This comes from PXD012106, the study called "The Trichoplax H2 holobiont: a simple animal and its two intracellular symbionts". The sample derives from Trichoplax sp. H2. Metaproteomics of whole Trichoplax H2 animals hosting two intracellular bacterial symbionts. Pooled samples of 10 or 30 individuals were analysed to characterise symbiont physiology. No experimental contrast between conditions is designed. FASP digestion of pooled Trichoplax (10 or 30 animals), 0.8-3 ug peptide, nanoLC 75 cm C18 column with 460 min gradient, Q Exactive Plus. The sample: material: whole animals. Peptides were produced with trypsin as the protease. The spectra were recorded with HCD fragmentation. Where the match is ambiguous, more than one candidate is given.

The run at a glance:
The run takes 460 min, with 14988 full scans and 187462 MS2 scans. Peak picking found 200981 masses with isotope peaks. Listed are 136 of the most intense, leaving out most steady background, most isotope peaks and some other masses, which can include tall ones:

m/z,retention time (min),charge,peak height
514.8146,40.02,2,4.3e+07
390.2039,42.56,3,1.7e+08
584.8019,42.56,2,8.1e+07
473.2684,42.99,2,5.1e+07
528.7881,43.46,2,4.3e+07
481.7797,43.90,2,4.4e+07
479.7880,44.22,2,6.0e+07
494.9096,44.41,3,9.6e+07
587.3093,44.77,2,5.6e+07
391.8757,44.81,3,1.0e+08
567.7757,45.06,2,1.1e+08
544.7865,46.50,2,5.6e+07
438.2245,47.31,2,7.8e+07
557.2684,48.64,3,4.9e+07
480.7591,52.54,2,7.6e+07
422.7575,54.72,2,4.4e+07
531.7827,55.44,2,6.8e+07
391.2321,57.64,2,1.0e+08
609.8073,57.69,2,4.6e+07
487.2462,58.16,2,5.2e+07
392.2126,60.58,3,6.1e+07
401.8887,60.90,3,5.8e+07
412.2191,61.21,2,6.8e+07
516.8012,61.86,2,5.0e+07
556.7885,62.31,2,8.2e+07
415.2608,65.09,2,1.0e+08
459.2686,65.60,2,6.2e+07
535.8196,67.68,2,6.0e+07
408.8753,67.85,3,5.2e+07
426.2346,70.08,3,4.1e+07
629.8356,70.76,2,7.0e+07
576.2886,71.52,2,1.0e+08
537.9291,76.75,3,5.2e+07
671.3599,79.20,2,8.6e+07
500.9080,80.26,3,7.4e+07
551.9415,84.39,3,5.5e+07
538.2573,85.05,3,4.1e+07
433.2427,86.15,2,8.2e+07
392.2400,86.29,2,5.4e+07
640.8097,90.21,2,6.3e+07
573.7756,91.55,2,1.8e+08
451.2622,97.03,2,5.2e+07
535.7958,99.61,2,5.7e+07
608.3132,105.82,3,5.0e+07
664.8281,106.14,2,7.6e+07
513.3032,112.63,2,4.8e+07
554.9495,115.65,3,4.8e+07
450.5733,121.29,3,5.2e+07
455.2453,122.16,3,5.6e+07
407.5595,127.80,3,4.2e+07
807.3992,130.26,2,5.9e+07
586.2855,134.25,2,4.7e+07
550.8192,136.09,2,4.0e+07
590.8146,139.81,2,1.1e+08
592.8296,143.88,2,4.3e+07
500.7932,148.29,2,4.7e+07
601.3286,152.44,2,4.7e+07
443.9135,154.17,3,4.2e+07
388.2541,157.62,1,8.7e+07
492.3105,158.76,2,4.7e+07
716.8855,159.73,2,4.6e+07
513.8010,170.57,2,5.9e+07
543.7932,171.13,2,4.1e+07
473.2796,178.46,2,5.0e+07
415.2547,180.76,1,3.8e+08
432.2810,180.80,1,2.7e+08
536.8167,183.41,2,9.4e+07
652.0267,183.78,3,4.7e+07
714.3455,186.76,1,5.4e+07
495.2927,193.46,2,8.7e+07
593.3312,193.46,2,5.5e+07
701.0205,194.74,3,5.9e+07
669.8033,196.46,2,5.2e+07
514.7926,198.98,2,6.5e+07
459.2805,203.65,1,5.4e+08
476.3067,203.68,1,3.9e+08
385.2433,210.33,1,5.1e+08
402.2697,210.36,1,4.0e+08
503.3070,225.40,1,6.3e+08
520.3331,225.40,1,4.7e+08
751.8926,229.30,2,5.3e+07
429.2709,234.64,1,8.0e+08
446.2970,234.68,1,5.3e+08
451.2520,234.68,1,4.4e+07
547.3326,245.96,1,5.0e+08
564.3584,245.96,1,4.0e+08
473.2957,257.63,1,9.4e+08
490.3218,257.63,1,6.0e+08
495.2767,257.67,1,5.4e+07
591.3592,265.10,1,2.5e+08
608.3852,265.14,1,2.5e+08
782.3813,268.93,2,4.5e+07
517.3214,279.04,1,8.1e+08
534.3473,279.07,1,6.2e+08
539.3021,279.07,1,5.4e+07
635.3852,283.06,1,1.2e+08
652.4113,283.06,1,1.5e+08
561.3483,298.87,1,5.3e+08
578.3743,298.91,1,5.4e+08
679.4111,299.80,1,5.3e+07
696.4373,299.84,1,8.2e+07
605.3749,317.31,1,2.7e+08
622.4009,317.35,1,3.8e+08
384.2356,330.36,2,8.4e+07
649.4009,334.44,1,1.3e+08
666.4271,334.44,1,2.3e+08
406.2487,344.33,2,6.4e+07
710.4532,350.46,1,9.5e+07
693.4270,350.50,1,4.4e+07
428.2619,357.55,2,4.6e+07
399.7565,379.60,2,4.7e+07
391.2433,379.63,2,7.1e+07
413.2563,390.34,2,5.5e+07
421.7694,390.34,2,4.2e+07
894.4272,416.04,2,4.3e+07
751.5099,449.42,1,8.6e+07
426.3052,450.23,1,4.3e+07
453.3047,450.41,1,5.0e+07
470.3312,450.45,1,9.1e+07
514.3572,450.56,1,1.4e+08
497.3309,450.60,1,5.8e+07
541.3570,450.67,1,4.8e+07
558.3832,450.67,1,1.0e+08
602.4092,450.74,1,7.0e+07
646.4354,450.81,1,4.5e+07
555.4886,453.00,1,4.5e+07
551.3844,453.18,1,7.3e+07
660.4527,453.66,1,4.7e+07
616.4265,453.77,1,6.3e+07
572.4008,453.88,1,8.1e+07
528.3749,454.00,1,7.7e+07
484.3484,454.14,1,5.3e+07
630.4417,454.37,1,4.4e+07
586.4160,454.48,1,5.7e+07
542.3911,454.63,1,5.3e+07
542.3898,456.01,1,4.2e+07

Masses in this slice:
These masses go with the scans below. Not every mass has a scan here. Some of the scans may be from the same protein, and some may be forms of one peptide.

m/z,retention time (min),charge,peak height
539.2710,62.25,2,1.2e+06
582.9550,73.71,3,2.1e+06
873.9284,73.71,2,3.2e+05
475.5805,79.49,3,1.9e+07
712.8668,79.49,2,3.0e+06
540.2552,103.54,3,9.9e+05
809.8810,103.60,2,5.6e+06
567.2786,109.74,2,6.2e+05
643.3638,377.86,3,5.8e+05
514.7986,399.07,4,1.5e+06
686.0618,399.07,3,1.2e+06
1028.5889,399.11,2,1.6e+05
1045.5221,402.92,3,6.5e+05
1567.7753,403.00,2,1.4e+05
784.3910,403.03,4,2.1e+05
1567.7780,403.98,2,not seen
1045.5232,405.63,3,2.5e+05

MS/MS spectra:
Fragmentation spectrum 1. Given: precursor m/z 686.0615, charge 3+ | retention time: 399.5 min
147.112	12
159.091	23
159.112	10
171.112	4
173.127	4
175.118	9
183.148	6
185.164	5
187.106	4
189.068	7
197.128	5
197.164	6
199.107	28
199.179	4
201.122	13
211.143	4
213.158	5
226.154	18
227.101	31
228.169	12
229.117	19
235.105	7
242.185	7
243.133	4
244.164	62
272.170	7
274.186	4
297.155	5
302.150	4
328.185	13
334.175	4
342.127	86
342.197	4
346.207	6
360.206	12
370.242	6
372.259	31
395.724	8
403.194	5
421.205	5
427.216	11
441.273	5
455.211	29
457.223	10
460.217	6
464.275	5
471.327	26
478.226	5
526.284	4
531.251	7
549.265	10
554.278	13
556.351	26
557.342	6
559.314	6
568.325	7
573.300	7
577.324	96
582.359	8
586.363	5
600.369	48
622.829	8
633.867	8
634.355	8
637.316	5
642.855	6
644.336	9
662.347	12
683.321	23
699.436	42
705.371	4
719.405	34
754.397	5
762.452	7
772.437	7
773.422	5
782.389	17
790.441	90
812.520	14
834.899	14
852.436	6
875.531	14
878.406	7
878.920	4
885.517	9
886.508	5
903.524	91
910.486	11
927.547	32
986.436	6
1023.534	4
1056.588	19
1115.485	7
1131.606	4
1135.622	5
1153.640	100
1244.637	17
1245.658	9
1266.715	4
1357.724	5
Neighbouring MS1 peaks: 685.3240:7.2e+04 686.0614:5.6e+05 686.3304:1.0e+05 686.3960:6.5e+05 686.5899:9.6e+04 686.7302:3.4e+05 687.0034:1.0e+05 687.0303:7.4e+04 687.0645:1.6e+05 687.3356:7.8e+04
ID: KIGASVYALPEDLVEVKPK (confidence 99%)
Assignments:
| m/z | ion |
|---|---|
| 147.112 | y(1) |
| 244.164 | y(2) |
| 372.259 | y(3) |
| 471.327 | y(4) |
| 600.369 | y(5) |
| 699.436 | y(6) |
| 812.520 | y(7) |
| 927.547 | y(8) |
| 464.275 | y(8)²⁺ |
| 1056.588 | y(9) |
| 1153.640 | y(10) |
| 577.324 | y(10)²⁺ |
| 1266.715 | y(11) |
| 633.867 | y(11)²⁺ |
| 242.185 | b(2) |
| 370.242 | b(4) |
| 719.405 | b(7) |
| 360.206 | b(7)²⁺ |
| 790.441 | b(8) |
| 395.724 | b(8)²⁺ |
| 903.524 | b(9) |
| 1244.637 | b(12) |
| 622.829 | b(12)²⁺ |
| 1357.724 | b(13) |
| 226.154 | y(2)-H2O |
| 582.359 | y(5)-H2O |
| 1135.622 | y(10)-H2O |
| 772.437 | b(8)-H2O |
| 773.422 | b(8)-NH3 |
| 885.517 | b(9)-H2O |
| 875.531 | a(9) |
| 159.112 | internal-SV-CO |
| 171.112 | internal-IG |
| 183.148 | internal-LP-CO |
| 185.164 | internal-LV-CO |
| 187.106 | internal-SV |
| 199.107 | internal-PE-CO |
| 201.122 | internal-DL-CO |
| 211.143 | internal-LP |
| 213.158 | internal-LV |
| 227.101 | internal-PE |
| 228.169 | internal-VK |
| 229.117 | internal-DL |
| 235.105 | internal-YA |
| 328.185 | internal-DLV |
| 334.175 | internal-VYA |
| 342.127 | internal-PED |
| 421.205 | internal-ASVY |
| 455.211 | internal-LPED |
| 457.223 | internal-EDLV |
| 554.278 | internal-PEDLV |
| 683.321 | internal-PEDLVE |
Probable co-eluting peptide: MGLSPTEIIEGYEMAC[Carbamidomethyl]KK (3+, m/z 686.33): b(2) 189.068, b(3) 302.150, y(5) 637.316, y(8) 986.436, y(9) 1115.485

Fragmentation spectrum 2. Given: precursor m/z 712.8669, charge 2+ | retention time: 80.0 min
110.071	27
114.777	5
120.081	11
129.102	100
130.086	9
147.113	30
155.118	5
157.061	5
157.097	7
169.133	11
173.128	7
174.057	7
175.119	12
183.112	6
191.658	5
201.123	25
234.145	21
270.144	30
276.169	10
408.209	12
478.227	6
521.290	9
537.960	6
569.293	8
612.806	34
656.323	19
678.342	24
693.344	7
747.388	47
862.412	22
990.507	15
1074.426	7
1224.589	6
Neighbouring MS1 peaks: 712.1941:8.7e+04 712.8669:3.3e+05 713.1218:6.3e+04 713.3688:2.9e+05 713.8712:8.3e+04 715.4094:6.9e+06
ID: ISSFKDPEISSSK (confidence 99%)
Assignments:
| m/z | ion |
|---|---|
| 147.113 | y(1) |
| 234.145 | y(2) |
| 408.209 | y(4) |
| 521.290 | y(5) |
| 747.388 | y(7) |
| 862.412 | y(8) |
| 990.507 | y(9) |
| 569.293 | y(10)²⁺ |
| 1224.589 | y(11) |
| 612.806 | y(11)²⁺ |
| 656.323 | y(12)²⁺ |
| 201.123 | b(2) |
| 678.342 | b(6) |
| 129.102 | y(1)-H2O |
| 130.086 | y(1)-NH3 |
| 183.112 | b(2)-H2O |
| 270.144 | b(3)-H2O |
| 173.128 | a(2) |
| 276.169 | internal-FK |
| 478.227 | internal-SFKD |
| 120.081 | Imm-F |

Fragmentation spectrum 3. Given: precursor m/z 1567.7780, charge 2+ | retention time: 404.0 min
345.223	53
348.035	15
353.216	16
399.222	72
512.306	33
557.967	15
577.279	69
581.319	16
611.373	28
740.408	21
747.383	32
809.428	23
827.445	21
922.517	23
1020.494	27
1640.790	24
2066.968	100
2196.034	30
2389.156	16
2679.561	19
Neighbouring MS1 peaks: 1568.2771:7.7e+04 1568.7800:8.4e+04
ID: AVIDLVESIEPESINYENVC[Carbamidomethyl]LGITEEAK (confidence 90%)
Assignments:
| m/z | ion |
|---|---|
| 577.279 | y(5) |
| 747.383 | y(7) |
| 1020.494 | y(9) |
| 399.222 | b(4) |
| 512.306 | b(5) |
| 611.373 | b(6) |
| 740.408 | b(7) |
| 827.445 | b(8) |
| 809.428 | b(8)-H2O |
| 922.517 | b(9)-H2O |

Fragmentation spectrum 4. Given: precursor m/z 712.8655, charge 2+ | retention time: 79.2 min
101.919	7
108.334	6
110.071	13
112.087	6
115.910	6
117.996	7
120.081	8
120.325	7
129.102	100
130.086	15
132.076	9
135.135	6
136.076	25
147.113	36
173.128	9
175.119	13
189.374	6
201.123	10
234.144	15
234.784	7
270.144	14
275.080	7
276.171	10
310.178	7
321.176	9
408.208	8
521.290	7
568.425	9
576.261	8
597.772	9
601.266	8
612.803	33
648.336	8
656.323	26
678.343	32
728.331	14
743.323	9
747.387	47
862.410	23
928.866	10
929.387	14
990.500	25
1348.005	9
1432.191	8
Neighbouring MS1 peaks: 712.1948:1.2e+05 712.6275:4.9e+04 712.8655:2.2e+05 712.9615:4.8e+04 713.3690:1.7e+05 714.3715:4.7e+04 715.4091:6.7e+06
Same precursor as scan 2. The peaks in common include scan 2's y(2), y(4), y(5), y(7), y(8), y(9), y(11)²⁺ and y(12)²⁺.
ID: ISSFKDPEISSSK (confidence 99%)
Assignments:
| m/z | ion |
|---|---|
| 147.113 | y(1) |
| 234.144 | y(2) |
| 321.176 | y(3) |
| 408.208 | y(4) |
| 521.290 | y(5) |
| 747.387 | y(7) |
| 862.410 | y(8) |
| 990.500 | y(9) |
| 612.803 | y(11)²⁺ |
| 656.323 | y(12)²⁺ |
| 201.123 | b(2) |
| 678.343 | b(6) |
| 129.102 | y(1)-H2O |
| 130.086 | y(1)-NH3 |
| 270.144 | b(3)-H2O |
| 173.128 | a(2) |
| 276.171 | internal-FK |
| 120.081 | Imm-F |

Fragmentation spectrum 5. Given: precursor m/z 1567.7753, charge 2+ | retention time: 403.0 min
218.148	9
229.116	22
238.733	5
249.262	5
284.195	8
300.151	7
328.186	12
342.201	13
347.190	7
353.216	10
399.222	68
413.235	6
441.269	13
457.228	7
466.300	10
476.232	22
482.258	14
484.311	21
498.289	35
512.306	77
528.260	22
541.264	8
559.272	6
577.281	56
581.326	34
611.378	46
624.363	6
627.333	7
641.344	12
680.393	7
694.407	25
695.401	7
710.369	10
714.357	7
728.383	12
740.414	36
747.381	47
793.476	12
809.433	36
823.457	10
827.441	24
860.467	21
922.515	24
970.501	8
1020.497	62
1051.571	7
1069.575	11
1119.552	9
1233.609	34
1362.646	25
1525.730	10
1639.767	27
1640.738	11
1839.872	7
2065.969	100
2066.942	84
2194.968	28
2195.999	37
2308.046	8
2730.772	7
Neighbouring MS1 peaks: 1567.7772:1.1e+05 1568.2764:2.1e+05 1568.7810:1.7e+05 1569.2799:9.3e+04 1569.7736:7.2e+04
The same precursor as scan 3. The peaks in common include that scan's b(4), b(5), b(6), b(7), b(8), y(5), y(7) and y(9).
ID: AVIDLVESIEPESINYENVC[Carbamidomethyl]LGITEEAK (confidence 99%)
Assignments:
| m/z | ion |
|---|---|
| 218.148 | y(2) |
| 347.190 | y(3) |
| 476.232 | y(4) |
| 577.281 | y(5) |
| 747.381 | y(7) |
| 860.467 | y(8) |
| 1020.497 | y(9) |
| 1119.552 | y(10) |
| 1233.609 | y(11) |
| 1362.646 | y(12) |
| 1525.730 | y(13) |
| 1639.767 | y(14) |
| 1839.872 | y(16) |
| 2065.969 | y(18) |
| 284.195 | b(3) |
| 399.222 | b(4) |
| 512.306 | b(5) |
| 611.378 | b(6) |
| 740.414 | b(7) |
| 827.441 | b(8) |
| 1069.575 | b(10) |
| 559.272 | y(5)-H2O |
| 809.433 | b(8)-H2O |
| 922.515 | b(9)-H2O |
| 1051.571 | b(10)-H2O |
| 484.311 | a(5) |
| 229.116 | internal-ID |
| 328.186 | internal-VID |
| 342.201 | internal-IDL |
| 441.269 | internal-VIDL |
| 457.228 | internal-DLVE |

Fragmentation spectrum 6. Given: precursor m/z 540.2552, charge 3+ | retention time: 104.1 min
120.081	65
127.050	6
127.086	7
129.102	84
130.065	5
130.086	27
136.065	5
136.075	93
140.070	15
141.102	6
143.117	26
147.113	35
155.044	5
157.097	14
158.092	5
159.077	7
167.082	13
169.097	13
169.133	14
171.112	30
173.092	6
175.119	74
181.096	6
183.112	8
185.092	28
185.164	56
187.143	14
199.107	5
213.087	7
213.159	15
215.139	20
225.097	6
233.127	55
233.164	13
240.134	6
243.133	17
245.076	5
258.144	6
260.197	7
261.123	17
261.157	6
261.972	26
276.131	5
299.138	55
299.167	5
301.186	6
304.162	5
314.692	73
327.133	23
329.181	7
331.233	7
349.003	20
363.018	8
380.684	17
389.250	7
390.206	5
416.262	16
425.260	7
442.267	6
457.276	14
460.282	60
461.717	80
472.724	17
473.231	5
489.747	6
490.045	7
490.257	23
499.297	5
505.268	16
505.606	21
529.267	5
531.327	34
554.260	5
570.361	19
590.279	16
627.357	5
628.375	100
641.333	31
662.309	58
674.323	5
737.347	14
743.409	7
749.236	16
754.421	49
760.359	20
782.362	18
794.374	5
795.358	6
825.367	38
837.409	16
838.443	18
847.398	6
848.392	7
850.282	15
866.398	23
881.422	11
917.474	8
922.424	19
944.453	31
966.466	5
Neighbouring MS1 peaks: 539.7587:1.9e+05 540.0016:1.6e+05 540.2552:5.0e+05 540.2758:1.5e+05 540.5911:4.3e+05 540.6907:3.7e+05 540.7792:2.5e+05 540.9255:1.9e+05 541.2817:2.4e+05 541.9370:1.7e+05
ID: VATGDDETSDPAATIR (confidence 99%)
Assignments:
| m/z | ion |
|---|---|
| 175.119 | y(1) |
| 389.250 | y(3) |
| 460.282 | y(4) |
| 531.327 | y(5) |
| 628.375 | y(6) |
| 314.692 | y(6)²⁺ |
| 743.409 | y(7) |
| 171.112 | b(2) |
| 329.181 | b(4) |
| 158.092 | y(1)-NH3 |
| 143.117 | a(2) |
| 301.186 | a(4) |
| 240.134 | internal-PAA |

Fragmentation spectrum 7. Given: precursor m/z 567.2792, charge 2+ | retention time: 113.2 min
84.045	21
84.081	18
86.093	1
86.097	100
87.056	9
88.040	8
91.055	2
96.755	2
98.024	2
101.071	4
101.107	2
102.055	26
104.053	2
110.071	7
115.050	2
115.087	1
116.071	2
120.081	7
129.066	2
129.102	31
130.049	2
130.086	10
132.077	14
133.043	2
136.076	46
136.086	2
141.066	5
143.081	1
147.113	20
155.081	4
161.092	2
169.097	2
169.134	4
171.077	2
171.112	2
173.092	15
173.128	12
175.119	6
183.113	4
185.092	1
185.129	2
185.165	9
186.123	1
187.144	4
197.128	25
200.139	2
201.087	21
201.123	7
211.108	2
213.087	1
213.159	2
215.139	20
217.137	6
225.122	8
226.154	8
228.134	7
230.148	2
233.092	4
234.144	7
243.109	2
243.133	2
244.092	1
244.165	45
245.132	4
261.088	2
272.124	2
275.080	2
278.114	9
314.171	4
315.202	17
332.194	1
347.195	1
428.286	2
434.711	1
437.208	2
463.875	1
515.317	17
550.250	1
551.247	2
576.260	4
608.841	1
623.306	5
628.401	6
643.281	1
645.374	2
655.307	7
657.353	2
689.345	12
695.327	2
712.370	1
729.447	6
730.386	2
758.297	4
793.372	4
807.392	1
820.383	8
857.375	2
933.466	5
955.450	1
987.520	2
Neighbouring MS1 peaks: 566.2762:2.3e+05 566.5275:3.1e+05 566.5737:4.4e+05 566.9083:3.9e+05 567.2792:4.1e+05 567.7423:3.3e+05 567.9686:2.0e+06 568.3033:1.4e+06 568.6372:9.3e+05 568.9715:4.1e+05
ID: AELMLNDAEK (confidence 99%)
Assignments:
| m/z | ion |
|---|---|
| 147.113 | y(1) |
| 347.195 | y(3) |
| 576.260 | y(5) |
| 689.345 | y(6) |
| 820.383 | y(7) |
| 933.466 | y(8) |
| 201.087 | b(2) |
| 314.171 | b(3) |
| 129.102 | y(1)-H2O |
| 130.086 | y(1)-NH3 |
| 655.307 | b(6)-NH3 |
| 173.092 | a(2) |
| 84.045 | Imm-E-H2O |
| 84.081 | Imm-K-NH3 |
| 86.097 | Imm-L/I |
| 87.056 | Imm-N |
| 88.040 | Imm-D |
| 101.107 | Imm-K |
| 102.055 | Imm-E |
| 104.053 | Imm-M |
Probable co-eluting peptide: ELENTKEETISIAPK (3+, m/z 567.97): b(2) 243.133, y(2) 244.165, y(3) 315.202, y(4) 428.286, y(5) 515.317, y(6) 628.401, y(7) 729.447

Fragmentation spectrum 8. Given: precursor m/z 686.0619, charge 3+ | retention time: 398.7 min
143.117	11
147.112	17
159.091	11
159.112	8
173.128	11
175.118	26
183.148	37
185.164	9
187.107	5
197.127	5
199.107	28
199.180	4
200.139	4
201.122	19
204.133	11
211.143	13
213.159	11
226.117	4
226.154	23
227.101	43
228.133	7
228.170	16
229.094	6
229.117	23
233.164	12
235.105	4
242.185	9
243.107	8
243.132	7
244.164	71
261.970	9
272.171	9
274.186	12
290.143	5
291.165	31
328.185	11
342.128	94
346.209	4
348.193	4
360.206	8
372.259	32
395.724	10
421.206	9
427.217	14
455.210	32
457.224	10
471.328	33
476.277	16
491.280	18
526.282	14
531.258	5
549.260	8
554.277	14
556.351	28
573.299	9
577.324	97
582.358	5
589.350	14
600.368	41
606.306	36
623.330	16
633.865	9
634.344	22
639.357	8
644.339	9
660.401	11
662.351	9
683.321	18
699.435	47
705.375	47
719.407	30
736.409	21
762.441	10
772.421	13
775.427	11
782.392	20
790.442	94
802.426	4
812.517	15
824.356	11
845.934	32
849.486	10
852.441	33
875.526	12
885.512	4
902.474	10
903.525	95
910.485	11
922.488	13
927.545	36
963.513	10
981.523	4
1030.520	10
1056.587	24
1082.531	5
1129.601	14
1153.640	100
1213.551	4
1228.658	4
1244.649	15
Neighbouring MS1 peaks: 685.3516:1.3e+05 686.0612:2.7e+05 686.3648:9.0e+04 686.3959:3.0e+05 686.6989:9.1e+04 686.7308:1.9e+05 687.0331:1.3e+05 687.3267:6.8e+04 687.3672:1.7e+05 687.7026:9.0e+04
Same precursor as scan 1. The peaks in common include scan 1's y(5), y(6), y(7), y(8), y(9), y(10), y(10)²⁺ and y(11)²⁺.
ID: KIGASVYALPEDLVEVKPK (confidence 99%)
Assignments:
| m/z | ion |
|---|---|
| 147.112 | y(1) |
| 244.164 | y(2) |
| 372.259 | y(3) |
| 471.328 | y(4) |
| 600.368 | y(5) |
| 699.435 | y(6) |
| 812.517 | y(7) |
| 927.545 | y(8) |
| 1056.587 | y(9) |
| 1153.640 | y(10) |
| 577.324 | y(10)²⁺ |
| 633.865 | y(11)²⁺ |
| 242.185 | b(2) |
| 719.407 | b(7) |
| 360.206 | b(7)²⁺ |
| 790.442 | b(8) |
| 395.724 | b(8)²⁺ |
| 903.525 | b(9) |
| 1244.649 | b(12) |
| 226.154 | y(2)-H2O |
| 582.358 | y(5)-H2O |
| 885.512 | b(9)-H2O |
| 875.526 | a(9) |
| 159.112 | internal-SV-CO |
| 183.148 | internal-LP-CO |
| 185.164 | internal-LV-CO |
| 187.107 | internal-SV |
| 199.107 | internal-PE-CO |
| 201.122 | internal-DL-CO |
| 211.143 | internal-LP |
| 213.159 | internal-LV |
| 227.101 | internal-PE |
| 228.170 | internal-VK |
| 229.117 | internal-DL |
| 235.105 | internal-YA |
| 328.185 | internal-DLV |
| 342.128 | internal-PED |
| 421.206 | internal-ASVY |
| 455.210 | internal-LPED |
| 457.224 | internal-EDLV |
| 554.277 | internal-PEDLV |
| 683.321 | internal-PEDLVE |

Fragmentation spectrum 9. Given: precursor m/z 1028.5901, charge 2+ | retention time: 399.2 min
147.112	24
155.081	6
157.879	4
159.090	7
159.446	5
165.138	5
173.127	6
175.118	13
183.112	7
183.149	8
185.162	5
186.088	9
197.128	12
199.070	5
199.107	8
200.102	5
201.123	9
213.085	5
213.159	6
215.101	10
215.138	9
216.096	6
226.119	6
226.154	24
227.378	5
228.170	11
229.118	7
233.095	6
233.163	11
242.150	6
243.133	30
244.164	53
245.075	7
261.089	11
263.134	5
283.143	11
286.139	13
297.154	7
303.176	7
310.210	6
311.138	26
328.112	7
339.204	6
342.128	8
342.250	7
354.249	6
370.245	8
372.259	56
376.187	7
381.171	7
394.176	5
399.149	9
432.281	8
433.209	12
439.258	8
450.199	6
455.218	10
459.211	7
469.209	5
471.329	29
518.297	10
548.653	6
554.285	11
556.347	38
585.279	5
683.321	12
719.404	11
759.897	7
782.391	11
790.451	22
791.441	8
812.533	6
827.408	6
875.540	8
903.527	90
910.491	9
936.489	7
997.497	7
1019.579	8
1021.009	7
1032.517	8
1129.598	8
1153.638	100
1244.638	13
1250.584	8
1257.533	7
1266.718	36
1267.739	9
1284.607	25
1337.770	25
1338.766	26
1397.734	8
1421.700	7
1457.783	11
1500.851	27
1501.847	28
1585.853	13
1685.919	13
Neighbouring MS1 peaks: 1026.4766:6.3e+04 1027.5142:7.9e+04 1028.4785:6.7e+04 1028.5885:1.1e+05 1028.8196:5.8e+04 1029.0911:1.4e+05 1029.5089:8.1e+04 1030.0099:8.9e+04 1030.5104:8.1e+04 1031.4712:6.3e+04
Same neutral mass as scan 8, at another charge and at about the same time. Recurring here: that scan's b(9), b(12), y(1), y(2), y(3), y(4), y(7) and y(10).
ID: KIGASVYALPEDLVEVKPK (confidence 99%)
Assignments:
| m/z | ion |
|---|---|
| 147.112 | y(1) |
| 244.164 | y(2) |
| 372.259 | y(3) |
| 471.329 | y(4) |
| 812.533 | y(7) |
| 1153.638 | y(10) |
| 1266.718 | y(11) |
| 1337.770 | y(12) |
| 1500.851 | y(13) |
| 370.245 | b(4) |
| 556.347 | b(6) |
| 719.404 | b(7) |
| 790.451 | b(8) |
| 903.527 | b(9) |
| 1244.638 | b(12) |
| 1585.853 | b(15) |
| 226.154 | y(2)-H2O |
| 354.249 | y(3)-H2O |
| 791.441 | y(14)-H2O²⁺ |
| 439.258 | b(5)-H2O |
| 342.250 | a(4) |
| 1019.579 | parent-H2O²⁺ |
| 201.123 | internal-DL-CO |
| 213.159 | internal-LV |
| 216.096 | internal-GAS |
| 228.170 | internal-VK |
| 229.118 | internal-DL |
| 242.150 | internal-IGA |
| 245.075 | internal-ED |
| 342.128 | internal-PED |
| 554.285 | internal-PEDLV |
| 683.321 | internal-PEDLVE |
| 1338.766 | y(12) 13C |
| 1501.847 | y(13) 13C |

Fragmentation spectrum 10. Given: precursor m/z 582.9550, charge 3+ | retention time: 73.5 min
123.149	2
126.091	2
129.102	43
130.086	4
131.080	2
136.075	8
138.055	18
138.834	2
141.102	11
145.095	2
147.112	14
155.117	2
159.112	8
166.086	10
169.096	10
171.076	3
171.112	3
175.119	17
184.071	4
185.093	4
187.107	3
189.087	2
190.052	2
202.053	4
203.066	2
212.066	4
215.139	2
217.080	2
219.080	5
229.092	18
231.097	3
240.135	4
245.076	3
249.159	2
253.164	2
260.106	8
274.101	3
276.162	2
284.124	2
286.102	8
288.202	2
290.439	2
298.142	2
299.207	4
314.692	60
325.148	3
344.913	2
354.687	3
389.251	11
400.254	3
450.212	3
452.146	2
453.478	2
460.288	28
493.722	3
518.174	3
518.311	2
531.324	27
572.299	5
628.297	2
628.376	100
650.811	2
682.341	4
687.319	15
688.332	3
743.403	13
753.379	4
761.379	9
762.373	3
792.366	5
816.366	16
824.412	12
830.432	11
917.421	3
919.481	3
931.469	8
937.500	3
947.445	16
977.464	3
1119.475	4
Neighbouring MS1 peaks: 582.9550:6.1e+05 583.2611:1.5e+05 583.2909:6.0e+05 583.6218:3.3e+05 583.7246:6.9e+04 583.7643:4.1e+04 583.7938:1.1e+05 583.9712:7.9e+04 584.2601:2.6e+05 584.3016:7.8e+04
Compared with scan 6, this peptide measures about 128.10 Da heavier. Shared peaks include scan 6's y(1), y(3), y(4), y(5), y(6), y(6)²⁺ and y(7). Moved by the same mass: that scan's b(2) to 299.207 (b(3) here).
ID: KVATGDDETSDPAATIR (confidence 99%)
Assignments:
| m/z | ion |
|---|---|
| 175.119 | y(1) |
| 288.202 | y(2) |
| 389.251 | y(3) |
| 460.288 | y(4) |
| 531.324 | y(5) |
| 628.376 | y(6) |
| 314.692 | y(6)²⁺ |
| 743.403 | y(7) |
| 830.432 | y(8) |
| 931.469 | y(9) |
| 299.207 | b(3) |
| 400.254 | b(4) |
| 572.299 | b(6) |
| 687.319 | b(7) |
| 816.366 | b(8) |
| 917.421 | b(9) |
| 1119.475 | b(11) |
| 141.102 | b(3)-H2O²⁺ |
| 450.212 | b(9)-H2O²⁺ |
| 493.722 | b(10)-H2O²⁺ |
| 169.096 | internal-PA |
| 171.076 | internal-TS-H2O |
| 171.112 | internal-VA |
| 189.087 | internal-TS |
| 203.066 | internal-SD |
| 215.139 | internal-TI |
| 217.080 | internal-DE-CO |
| 231.097 | internal-ET |
| 240.135 | internal-PAA |
| 245.076 | internal-DE |
| 274.101 | internal-TGD |
| 284.124 | internal-DPA |

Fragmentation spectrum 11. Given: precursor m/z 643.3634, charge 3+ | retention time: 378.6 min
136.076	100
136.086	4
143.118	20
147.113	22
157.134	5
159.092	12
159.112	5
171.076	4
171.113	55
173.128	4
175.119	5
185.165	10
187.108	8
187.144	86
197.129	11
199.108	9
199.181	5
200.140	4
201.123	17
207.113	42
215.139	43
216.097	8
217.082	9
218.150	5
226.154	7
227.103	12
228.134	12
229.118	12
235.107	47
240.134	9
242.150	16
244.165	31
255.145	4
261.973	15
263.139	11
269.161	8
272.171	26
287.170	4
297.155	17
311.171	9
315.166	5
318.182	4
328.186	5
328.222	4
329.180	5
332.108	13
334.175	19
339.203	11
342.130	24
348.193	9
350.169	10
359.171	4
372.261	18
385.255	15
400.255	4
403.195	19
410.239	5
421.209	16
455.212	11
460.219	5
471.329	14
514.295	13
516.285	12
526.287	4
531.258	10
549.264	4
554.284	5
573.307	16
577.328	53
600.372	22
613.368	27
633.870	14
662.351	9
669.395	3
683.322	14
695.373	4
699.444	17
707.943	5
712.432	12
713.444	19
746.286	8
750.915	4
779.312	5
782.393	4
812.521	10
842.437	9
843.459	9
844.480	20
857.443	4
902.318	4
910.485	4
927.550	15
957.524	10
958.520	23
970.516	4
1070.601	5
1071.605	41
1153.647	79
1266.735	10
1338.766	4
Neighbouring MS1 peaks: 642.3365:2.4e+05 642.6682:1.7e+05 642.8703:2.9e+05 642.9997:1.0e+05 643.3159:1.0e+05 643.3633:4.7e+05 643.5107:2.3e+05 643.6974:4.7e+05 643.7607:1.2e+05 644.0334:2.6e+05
Compared with scan 1, this peptide measures about 128.09 Da lighter. Recurring here: that scan's y(5), y(6), y(7), y(8), y(10), y(10)²⁺, y(11) and y(11)²⁺. Shifted by that mass: scan 1's b(4) to 242.150 (b(3) here), b(8) to 662.351 (b(7) here).
ID: IGASVYALPEDLVEVKPK (confidence 99%)
Assignments:
| m/z | ion |
|---|---|
| 147.113 | y(1) |
| 244.165 | y(2) |
| 372.261 | y(3) |
| 471.329 | y(4) |
| 600.372 | y(5) |
| 699.444 | y(6) |
| 812.521 | y(7) |
| 927.550 | y(8) |
| 1153.647 | y(10) |
| 577.328 | y(10)²⁺ |
| 1266.735 | y(11) |
| 633.870 | y(11)²⁺ |
| 750.915 | y(13)²⁺ |
| 171.113 | b(2) |
| 242.150 | b(3) |
| 329.180 | b(4) |
| 662.351 | b(7) |
| 226.154 | y(2)-H2O |
| 311.171 | b(4)-H2O |
| 410.239 | b(5)-H2O |
| 573.307 | b(6)-H2O |
| 143.118 | a(2) |
| 216.097 | internal-GAS |
| 315.166 | internal-GASV |
| 328.186 | internal-DLV |
| 334.175 | internal-VYA |
| 342.130 | internal-PED |
| 348.193 | internal-YAL |
| 350.169 | internal-SVY |
| 421.209 | internal-ASVY |
| 455.212 | internal-LPED |
| 554.284 | internal-PEDLV |
| 683.322 | internal-PEDLVE |
| 136.076 | Imm-Y |
Probable co-eluting peptide: TILNMVVEIPR (2+, m/z 642.87): y(1) 175.119, b(2) 215.139, y(2) 272.171, b(3) 328.222, y(3) 385.255, y(4) 514.295, y(5) 613.368, y(6) 712.432, y(8) 957.524, y(9) 1070.601

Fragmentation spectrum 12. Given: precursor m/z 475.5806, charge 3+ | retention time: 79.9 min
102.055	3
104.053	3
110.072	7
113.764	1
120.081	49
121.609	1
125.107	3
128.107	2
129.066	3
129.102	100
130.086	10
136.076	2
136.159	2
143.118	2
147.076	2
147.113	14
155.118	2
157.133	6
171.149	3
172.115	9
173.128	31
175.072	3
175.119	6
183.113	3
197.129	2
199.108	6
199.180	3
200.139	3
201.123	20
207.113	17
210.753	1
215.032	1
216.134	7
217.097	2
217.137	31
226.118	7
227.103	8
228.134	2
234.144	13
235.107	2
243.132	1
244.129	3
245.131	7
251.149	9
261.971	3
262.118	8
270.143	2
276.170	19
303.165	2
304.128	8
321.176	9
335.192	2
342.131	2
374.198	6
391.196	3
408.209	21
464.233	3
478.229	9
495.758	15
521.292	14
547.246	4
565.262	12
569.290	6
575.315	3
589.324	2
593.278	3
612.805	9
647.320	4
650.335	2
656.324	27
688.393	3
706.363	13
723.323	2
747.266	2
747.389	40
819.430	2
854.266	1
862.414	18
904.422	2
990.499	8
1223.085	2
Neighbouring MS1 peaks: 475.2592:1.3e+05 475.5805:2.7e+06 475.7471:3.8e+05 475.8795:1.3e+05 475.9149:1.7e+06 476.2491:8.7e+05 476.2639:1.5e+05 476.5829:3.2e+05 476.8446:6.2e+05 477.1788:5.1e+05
Same neutral mass as scan 2, in a different charge state and at about the same time. The peaks in common include scan 2's y(2), y(4), y(5), y(7), y(8), y(10)²⁺, y(11)²⁺ and y(12)²⁺.
ID: ISSFKDPEISSSK (confidence 99%)
Assignments:
| m/z | ion |
|---|---|
| 147.113 | y(1) |
| 234.144 | y(2) |
| 321.176 | y(3) |
| 408.209 | y(4) |
| 521.292 | y(5) |
| 650.335 | y(6) |
| 747.389 | y(7) |
| 374.198 | y(7)²⁺ |
| 862.414 | y(8) |
| 495.758 | y(9)²⁺ |
| 569.290 | y(10)²⁺ |
| 612.805 | y(11)²⁺ |
| 656.324 | y(12)²⁺ |
| 201.123 | b(2) |
| 129.102 | y(1)-H2O |
| 130.086 | y(1)-NH3 |
| 216.134 | y(2)-H2O |
| 303.165 | y(3)-H2O |
| 647.320 | y(12)-H2O²⁺ |
| 183.113 | b(2)-H2O |
| 270.143 | b(3)-H2O |
| 173.128 | a(2) |
| 147.076 | internal-SS-CO |
| 175.072 | internal-SS |
| 199.108 | internal-PE-CO |
| 207.113 | internal-SF-CO |
| 217.097 | internal-SF-H2O |
| 227.103 | internal-PE |
| 235.107 | internal-SF |
| 243.132 | internal-EI |
| 244.129 | internal-KD |
| 276.170 | internal-FK |
| 342.131 | internal-DPE |
| 391.196 | internal-FKD |
| 478.229 | internal-SFKD |
| 102.055 | Imm-E |
| 120.081 | Imm-F |

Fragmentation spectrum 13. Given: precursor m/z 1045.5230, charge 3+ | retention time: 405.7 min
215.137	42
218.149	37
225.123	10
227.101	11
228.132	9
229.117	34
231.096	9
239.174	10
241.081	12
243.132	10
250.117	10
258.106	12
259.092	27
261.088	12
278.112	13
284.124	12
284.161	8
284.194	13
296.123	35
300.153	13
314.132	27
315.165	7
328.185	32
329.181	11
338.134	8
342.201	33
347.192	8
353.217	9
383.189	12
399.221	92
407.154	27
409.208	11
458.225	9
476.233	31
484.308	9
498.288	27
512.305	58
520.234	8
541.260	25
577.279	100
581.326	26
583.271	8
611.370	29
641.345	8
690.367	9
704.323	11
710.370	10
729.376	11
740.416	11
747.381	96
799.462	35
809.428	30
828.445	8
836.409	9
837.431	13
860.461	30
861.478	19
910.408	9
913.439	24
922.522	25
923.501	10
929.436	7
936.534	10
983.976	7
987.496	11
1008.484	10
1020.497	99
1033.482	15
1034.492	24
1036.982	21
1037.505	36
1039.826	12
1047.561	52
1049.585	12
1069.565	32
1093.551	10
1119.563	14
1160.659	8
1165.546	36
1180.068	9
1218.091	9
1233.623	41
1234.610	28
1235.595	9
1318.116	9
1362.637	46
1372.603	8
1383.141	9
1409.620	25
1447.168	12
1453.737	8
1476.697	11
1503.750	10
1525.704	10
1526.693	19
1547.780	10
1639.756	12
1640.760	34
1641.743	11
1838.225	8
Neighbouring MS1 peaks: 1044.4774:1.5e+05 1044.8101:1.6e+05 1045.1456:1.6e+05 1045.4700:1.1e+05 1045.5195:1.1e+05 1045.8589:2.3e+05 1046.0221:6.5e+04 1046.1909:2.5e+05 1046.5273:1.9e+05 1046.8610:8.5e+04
Same neutral mass as scan 3, in a different charge state, but 2 min later. The peaks in common include scan 3's b(4), b(5), b(6), b(7), y(5), y(7) and y(9).
ID: AVIDLVESIEPESINYENVC[Carbamidomethyl]LGITEEAK (confidence 99%)
Assignments:
| m/z | ion |
|---|---|
| 218.149 | y(2) |
| 347.192 | y(3) |
| 476.233 | y(4) |
| 577.279 | y(5) |
| 690.367 | y(6) |
| 747.381 | y(7) |
| 860.461 | y(8) |
| 1020.497 | y(9) |
| 1119.563 | y(10) |
| 1233.623 | y(11) |
| 1362.637 | y(12) |
| 1525.704 | y(13) |
| 1639.756 | y(14) |
| 1033.482 | y(18)²⁺ |
| 284.194 | b(3) |
| 399.221 | b(4) |
| 512.305 | b(5) |
| 611.370 | b(6) |
| 740.416 | b(7) |
| 1069.565 | b(10) |
| 329.181 | y(3)-H2O |
| 458.225 | y(4)-H2O |
| 729.376 | y(7)-H2O |
| 809.428 | b(8)-H2O |
| 922.522 | b(9)-H2O |
| 484.308 | a(5) |
| 1039.826 | parent-NH3³⁺ |
| 215.137 | internal-IT |
| 225.123 | internal-IE-H2O |
| 227.101 | internal-EP |
| 228.132 | internal-IN |
| 229.117 | internal-ID |
| 231.096 | internal-TE |
| 241.081 | internal-EE-H2O |
| 243.132 | internal-IE |
| 250.117 | internal-NY-CO |
| 259.092 | internal-EE |
| 278.112 | internal-NY |
| 296.123 | internal-PES-H2O |
| 314.132 | internal-PES |
| 315.165 | internal-SIN |
| 328.185 | internal-VID |
| 342.201 | internal-IDL |
| 407.154 | internal-NYE |
| 520.234 | internal-INYE |
| 541.260 | internal-PESIN |
| 704.323 | internal-PESINY |

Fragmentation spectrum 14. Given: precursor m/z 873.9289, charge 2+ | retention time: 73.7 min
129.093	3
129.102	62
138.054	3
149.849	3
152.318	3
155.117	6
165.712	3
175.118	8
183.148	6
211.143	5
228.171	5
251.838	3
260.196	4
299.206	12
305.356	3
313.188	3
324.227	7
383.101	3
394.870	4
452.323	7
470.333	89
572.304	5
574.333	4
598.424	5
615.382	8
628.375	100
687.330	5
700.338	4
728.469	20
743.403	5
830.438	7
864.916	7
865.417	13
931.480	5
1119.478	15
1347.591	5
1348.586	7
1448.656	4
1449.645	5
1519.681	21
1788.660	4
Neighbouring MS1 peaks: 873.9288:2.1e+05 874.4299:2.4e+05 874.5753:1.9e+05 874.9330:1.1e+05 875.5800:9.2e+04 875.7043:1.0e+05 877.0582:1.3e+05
Same neutral mass as scan 10, in a different charge state and at about the same time. The peaks in common include scan 10's b(6), b(7), b(11), y(1), y(6), y(7), y(8) and y(9).
ID: KVATGDDETSDPAATIR (confidence 99%)
Assignments:
| m/z | ion |
|---|---|
| 175.118 | y(1) |
| 628.375 | y(6) |
| 743.403 | y(7) |
| 830.438 | y(8) |
| 931.480 | y(9) |
| 1347.591 | y(13) |
| 1448.656 | y(14) |
| 1519.681 | y(15) |
| 228.171 | b(2) |
| 299.206 | b(3) |
| 572.304 | b(6) |
| 687.330 | b(7) |
| 1119.478 | b(11) |
| 211.143 | b(2)-NH3 |
| 864.916 | parent-H2O²⁺ |
| 865.417 | parent-NH3²⁺ |
| 1348.586 | y(13) 13C |

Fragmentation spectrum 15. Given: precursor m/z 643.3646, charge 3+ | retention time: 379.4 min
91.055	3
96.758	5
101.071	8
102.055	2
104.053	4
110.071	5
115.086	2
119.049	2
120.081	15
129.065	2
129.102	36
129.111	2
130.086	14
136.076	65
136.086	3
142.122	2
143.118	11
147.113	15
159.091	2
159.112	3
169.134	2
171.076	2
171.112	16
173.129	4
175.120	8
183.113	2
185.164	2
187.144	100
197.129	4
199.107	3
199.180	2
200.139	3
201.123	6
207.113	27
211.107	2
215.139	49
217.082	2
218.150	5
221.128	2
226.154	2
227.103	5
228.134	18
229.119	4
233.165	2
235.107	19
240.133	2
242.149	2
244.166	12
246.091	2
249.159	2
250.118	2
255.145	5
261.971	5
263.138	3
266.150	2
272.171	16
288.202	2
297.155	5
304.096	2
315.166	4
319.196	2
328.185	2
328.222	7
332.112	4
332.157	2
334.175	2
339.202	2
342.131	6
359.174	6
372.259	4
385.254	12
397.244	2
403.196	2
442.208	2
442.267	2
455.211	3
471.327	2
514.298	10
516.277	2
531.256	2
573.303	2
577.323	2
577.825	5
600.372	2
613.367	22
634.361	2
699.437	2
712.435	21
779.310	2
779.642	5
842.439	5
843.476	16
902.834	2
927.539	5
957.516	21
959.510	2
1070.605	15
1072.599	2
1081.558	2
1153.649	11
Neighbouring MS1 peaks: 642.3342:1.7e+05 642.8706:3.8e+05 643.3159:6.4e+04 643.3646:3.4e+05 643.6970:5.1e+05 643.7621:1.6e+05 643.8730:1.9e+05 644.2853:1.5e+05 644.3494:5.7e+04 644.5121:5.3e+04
Same precursor as scan 11. Shared peaks include that scan's y(2), y(3), y(4), y(5), y(6), y(8), y(10) and y(10)²⁺.
ID: IGASVYALPEDLVEVKPK (confidence 99%)
Assignments:
| m/z | ion |
|---|---|
| 147.113 | y(1) |
| 244.166 | y(2) |
| 372.259 | y(3) |
| 471.327 | y(4) |
| 600.372 | y(5) |
| 699.437 | y(6) |
| 927.539 | y(8) |
| 1153.649 | y(10) |
| 577.323 | y(10)²⁺ |
| 171.112 | b(2) |
| 242.149 | b(3) |
| 129.102 | y(1)-H2O |
| 130.086 | y(1)-NH3 |
| 226.154 | y(2)-H2O |
| 573.303 | b(6)-H2O |
| 143.118 | a(2) |
| 315.166 | internal-GASV |
| 328.185 | internal-DLV |
| 334.175 | internal-VYA |
| 342.131 | internal-PED |
| 455.211 | internal-LPED |
| 102.055 | Imm-E |
| 136.076 | Imm-Y |
Probable co-eluting peptide: TILNMVVEIPR (2+, m/z 642.87): y(1) 175.120, b(2) 215.139, y(2) 272.171, b(3) 328.222, y(3) 385.254, b(4) 442.267, y(4) 514.298, y(5) 613.367, y(6) 712.435, y(7) 843.476, y(8) 957.516, y(9) 1070.605

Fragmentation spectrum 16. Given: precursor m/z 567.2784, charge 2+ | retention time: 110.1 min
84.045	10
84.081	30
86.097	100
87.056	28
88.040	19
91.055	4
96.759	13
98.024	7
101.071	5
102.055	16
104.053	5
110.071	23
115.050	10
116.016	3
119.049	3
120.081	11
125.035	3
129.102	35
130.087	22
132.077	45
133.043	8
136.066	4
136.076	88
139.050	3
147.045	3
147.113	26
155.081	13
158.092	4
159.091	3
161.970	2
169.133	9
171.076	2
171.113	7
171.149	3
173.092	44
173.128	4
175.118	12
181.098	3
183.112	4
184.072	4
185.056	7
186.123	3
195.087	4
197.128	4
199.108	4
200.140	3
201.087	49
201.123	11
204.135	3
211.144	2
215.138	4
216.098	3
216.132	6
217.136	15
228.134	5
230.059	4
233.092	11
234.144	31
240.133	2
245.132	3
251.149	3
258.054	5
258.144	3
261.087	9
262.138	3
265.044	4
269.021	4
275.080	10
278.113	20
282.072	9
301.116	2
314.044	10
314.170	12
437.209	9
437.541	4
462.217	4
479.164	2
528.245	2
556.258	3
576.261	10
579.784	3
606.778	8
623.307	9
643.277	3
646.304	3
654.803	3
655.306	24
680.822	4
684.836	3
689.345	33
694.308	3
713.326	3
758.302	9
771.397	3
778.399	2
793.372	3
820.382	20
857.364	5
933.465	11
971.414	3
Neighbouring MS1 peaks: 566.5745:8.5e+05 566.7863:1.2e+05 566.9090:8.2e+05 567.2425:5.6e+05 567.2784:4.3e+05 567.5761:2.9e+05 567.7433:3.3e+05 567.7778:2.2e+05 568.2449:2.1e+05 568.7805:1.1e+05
Same precursor as scan 7, but 3 min earlier. The peaks in common include that scan's b(2), b(3), y(1), y(5), y(6), y(7) and y(8).
ID: AELMLNDAEK (confidence 99%)
Assignments:
| m/z | ion |
|---|---|
| 147.113 | y(1) |
| 462.217 | y(4) |
| 576.261 | y(5) |
| 689.345 | y(6) |
| 820.382 | y(7) |
| 933.465 | y(8) |
| 201.087 | b(2) |
| 314.170 | b(3) |
| 129.102 | y(1)-H2O |
| 130.087 | y(1)-NH3 |
| 258.144 | y(2)-H2O |
| 655.306 | b(6)-NH3 |
| 173.092 | a(2) |
| 301.116 | internal-NDA |
| 84.045 | Imm-E-H2O |
| 84.081 | Imm-K-NH3 |
| 86.097 | Imm-L/I |
| 87.056 | Imm-N |
| 88.040 | Imm-D |
| 102.055 | Imm-E |
| 104.053 | Imm-M |

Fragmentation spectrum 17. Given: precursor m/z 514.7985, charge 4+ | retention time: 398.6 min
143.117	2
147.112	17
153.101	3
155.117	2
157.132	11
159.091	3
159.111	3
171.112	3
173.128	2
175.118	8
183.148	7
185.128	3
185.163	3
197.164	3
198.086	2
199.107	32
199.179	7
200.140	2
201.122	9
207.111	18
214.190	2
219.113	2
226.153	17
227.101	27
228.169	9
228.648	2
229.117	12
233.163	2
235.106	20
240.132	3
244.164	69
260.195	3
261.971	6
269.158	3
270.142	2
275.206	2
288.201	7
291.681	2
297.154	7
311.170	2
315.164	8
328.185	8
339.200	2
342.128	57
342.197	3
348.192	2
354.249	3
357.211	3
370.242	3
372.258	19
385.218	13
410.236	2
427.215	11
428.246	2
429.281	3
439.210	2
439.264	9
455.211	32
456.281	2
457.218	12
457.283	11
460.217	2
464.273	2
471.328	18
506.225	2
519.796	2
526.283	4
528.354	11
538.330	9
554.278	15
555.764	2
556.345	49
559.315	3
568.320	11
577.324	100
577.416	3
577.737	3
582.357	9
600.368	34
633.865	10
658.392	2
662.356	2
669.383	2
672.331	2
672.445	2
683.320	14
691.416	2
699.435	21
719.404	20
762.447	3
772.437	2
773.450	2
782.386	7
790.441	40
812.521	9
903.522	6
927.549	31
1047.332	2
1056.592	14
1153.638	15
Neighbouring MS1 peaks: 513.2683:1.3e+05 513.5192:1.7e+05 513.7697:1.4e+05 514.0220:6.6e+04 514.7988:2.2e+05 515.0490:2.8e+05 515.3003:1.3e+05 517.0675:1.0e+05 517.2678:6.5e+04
The same neutral mass as scan 9, in a different charge state. Shared peaks include scan 9's b(8), b(9), y(1), y(2), y(3), y(4), y(7) and y(10).
ID: KIGASVYALPEDLVEVKPK (confidence 99%)
Assignments:
| m/z | ion |
|---|---|
| 147.112 | y(1) |
| 244.164 | y(2) |
| 372.258 | y(3) |
| 471.328 | y(4) |
| 600.368 | y(5) |
| 699.435 | y(6) |
| 812.521 | y(7) |
| 927.549 | y(8) |
| 464.273 | y(8)²⁺ |
| 1056.592 | y(9) |
| 1153.638 | y(10) |
| 577.324 | y(10)²⁺ |
| 385.218 | y(10)³⁺ |
| 633.865 | y(11)²⁺ |
| 669.383 | y(12)²⁺ |
| 370.242 | b(4) |
| 556.345 | b(6) |
| 719.404 | b(7) |
| 790.441 | b(8) |
| 903.522 | b(9) |
| 226.153 | y(2)-H2O |
| 354.249 | y(3)-H2O |
| 582.357 | y(5)-H2O |
| 291.681 | y(5)-H2O²⁺ |
| 519.796 | y(9)-H2O²⁺ |
| 568.320 | y(10)-H2O²⁺ |
| 439.264 | b(5)-H2O |
| 538.330 | b(6)-H2O |
| 772.437 | b(8)-H2O |
| 214.190 | a(2) |
| 762.447 | a(8) |
| 143.117 | internal-IG-CO |
| 157.132 | internal-AL-CO |
| 171.112 | internal-IG |
| 185.128 | internal-AL |
| 199.107 | internal-PE-CO |
| 201.122 | internal-DL-CO |
| 207.111 | internal-YA-CO |
| 227.101 | internal-PE |
| 228.169 | internal-VK |
| 229.117 | internal-DL |
| 235.106 | internal-YA |
| 315.164 | internal-GASV |
| 328.185 | internal-DLV |
| 339.200 | internal-EVK-H2O |
| 342.128 | internal-PED |
| 348.192 | internal-YAL |
| 357.211 | internal-EVK |
| 455.211 | internal-LPED |
| 456.281 | internal-VEVK |
| 554.278 | internal-PEDLV |
| 683.320 | internal-PEDLVE |

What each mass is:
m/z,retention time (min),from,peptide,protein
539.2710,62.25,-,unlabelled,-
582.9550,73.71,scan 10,KVATGDDETSDPAATIR,Fimbrin (B3S5U5)
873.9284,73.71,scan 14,KVATGDDETSDPAATIR,Fimbrin (B3S5U5)
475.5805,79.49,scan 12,ISSFKDPEISSSK,Fimbrin (B3S5U5)
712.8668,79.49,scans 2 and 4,ISSFKDPEISSSK,Fimbrin (B3S5U5)
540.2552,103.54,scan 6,VATGDDETSDPAATIR,Fimbrin (B3S5U5)
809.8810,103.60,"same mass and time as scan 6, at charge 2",VATGDDETSDPAATIR,Fimbrin (B3S5U5)
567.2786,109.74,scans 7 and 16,AELMLNDAEK,Fimbrin (B3S5U5)
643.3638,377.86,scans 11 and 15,IGASVYALPEDLVEVKPK,Fimbrin (B3S5U5)
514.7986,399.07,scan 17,KIGASVYALPEDLVEVKPK,Fimbrin (B3S5U5)
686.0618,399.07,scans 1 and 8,KIGASVYALPEDLVEVKPK,Fimbrin (B3S5U5)
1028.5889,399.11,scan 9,KIGASVYALPEDLVEVKPK,Fimbrin (B3S5U5)
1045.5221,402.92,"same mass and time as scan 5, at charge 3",AVIDLVESIEPESINYENVC[Carbamidomethyl]LGITEEAK,Fimbrin (B3S5U5)
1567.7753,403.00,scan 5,AVIDLVESIEPESINYENVC[Carbamidomethyl]LGITEEAK,Fimbrin (B3S5U5)
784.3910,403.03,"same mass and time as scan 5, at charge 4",AVIDLVESIEPESINYENVC[Carbamidomethyl]LGITEEAK,Fimbrin (B3S5U5)
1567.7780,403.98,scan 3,AVIDLVESIEPESINYENVC[Carbamidomethyl]LGITEEAK,Fimbrin (B3S5U5)
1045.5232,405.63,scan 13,AVIDLVESIEPESINYENVC[Carbamidomethyl]LGITEEAK,Fimbrin (B3S5U5)

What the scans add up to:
- Scans 1, 2, 3, 4, 5, 6, 7, 8, 9, 10, 11, 12, 13, 14, 15, 16 and 17: 7 peptides of Fimbrin (TRIADDRAFT_59479, B3S5U5, Trichoplax adhaerens). These scans cover residues 329-338, 532-572, 585-603 and 622-638 of its 645 residues.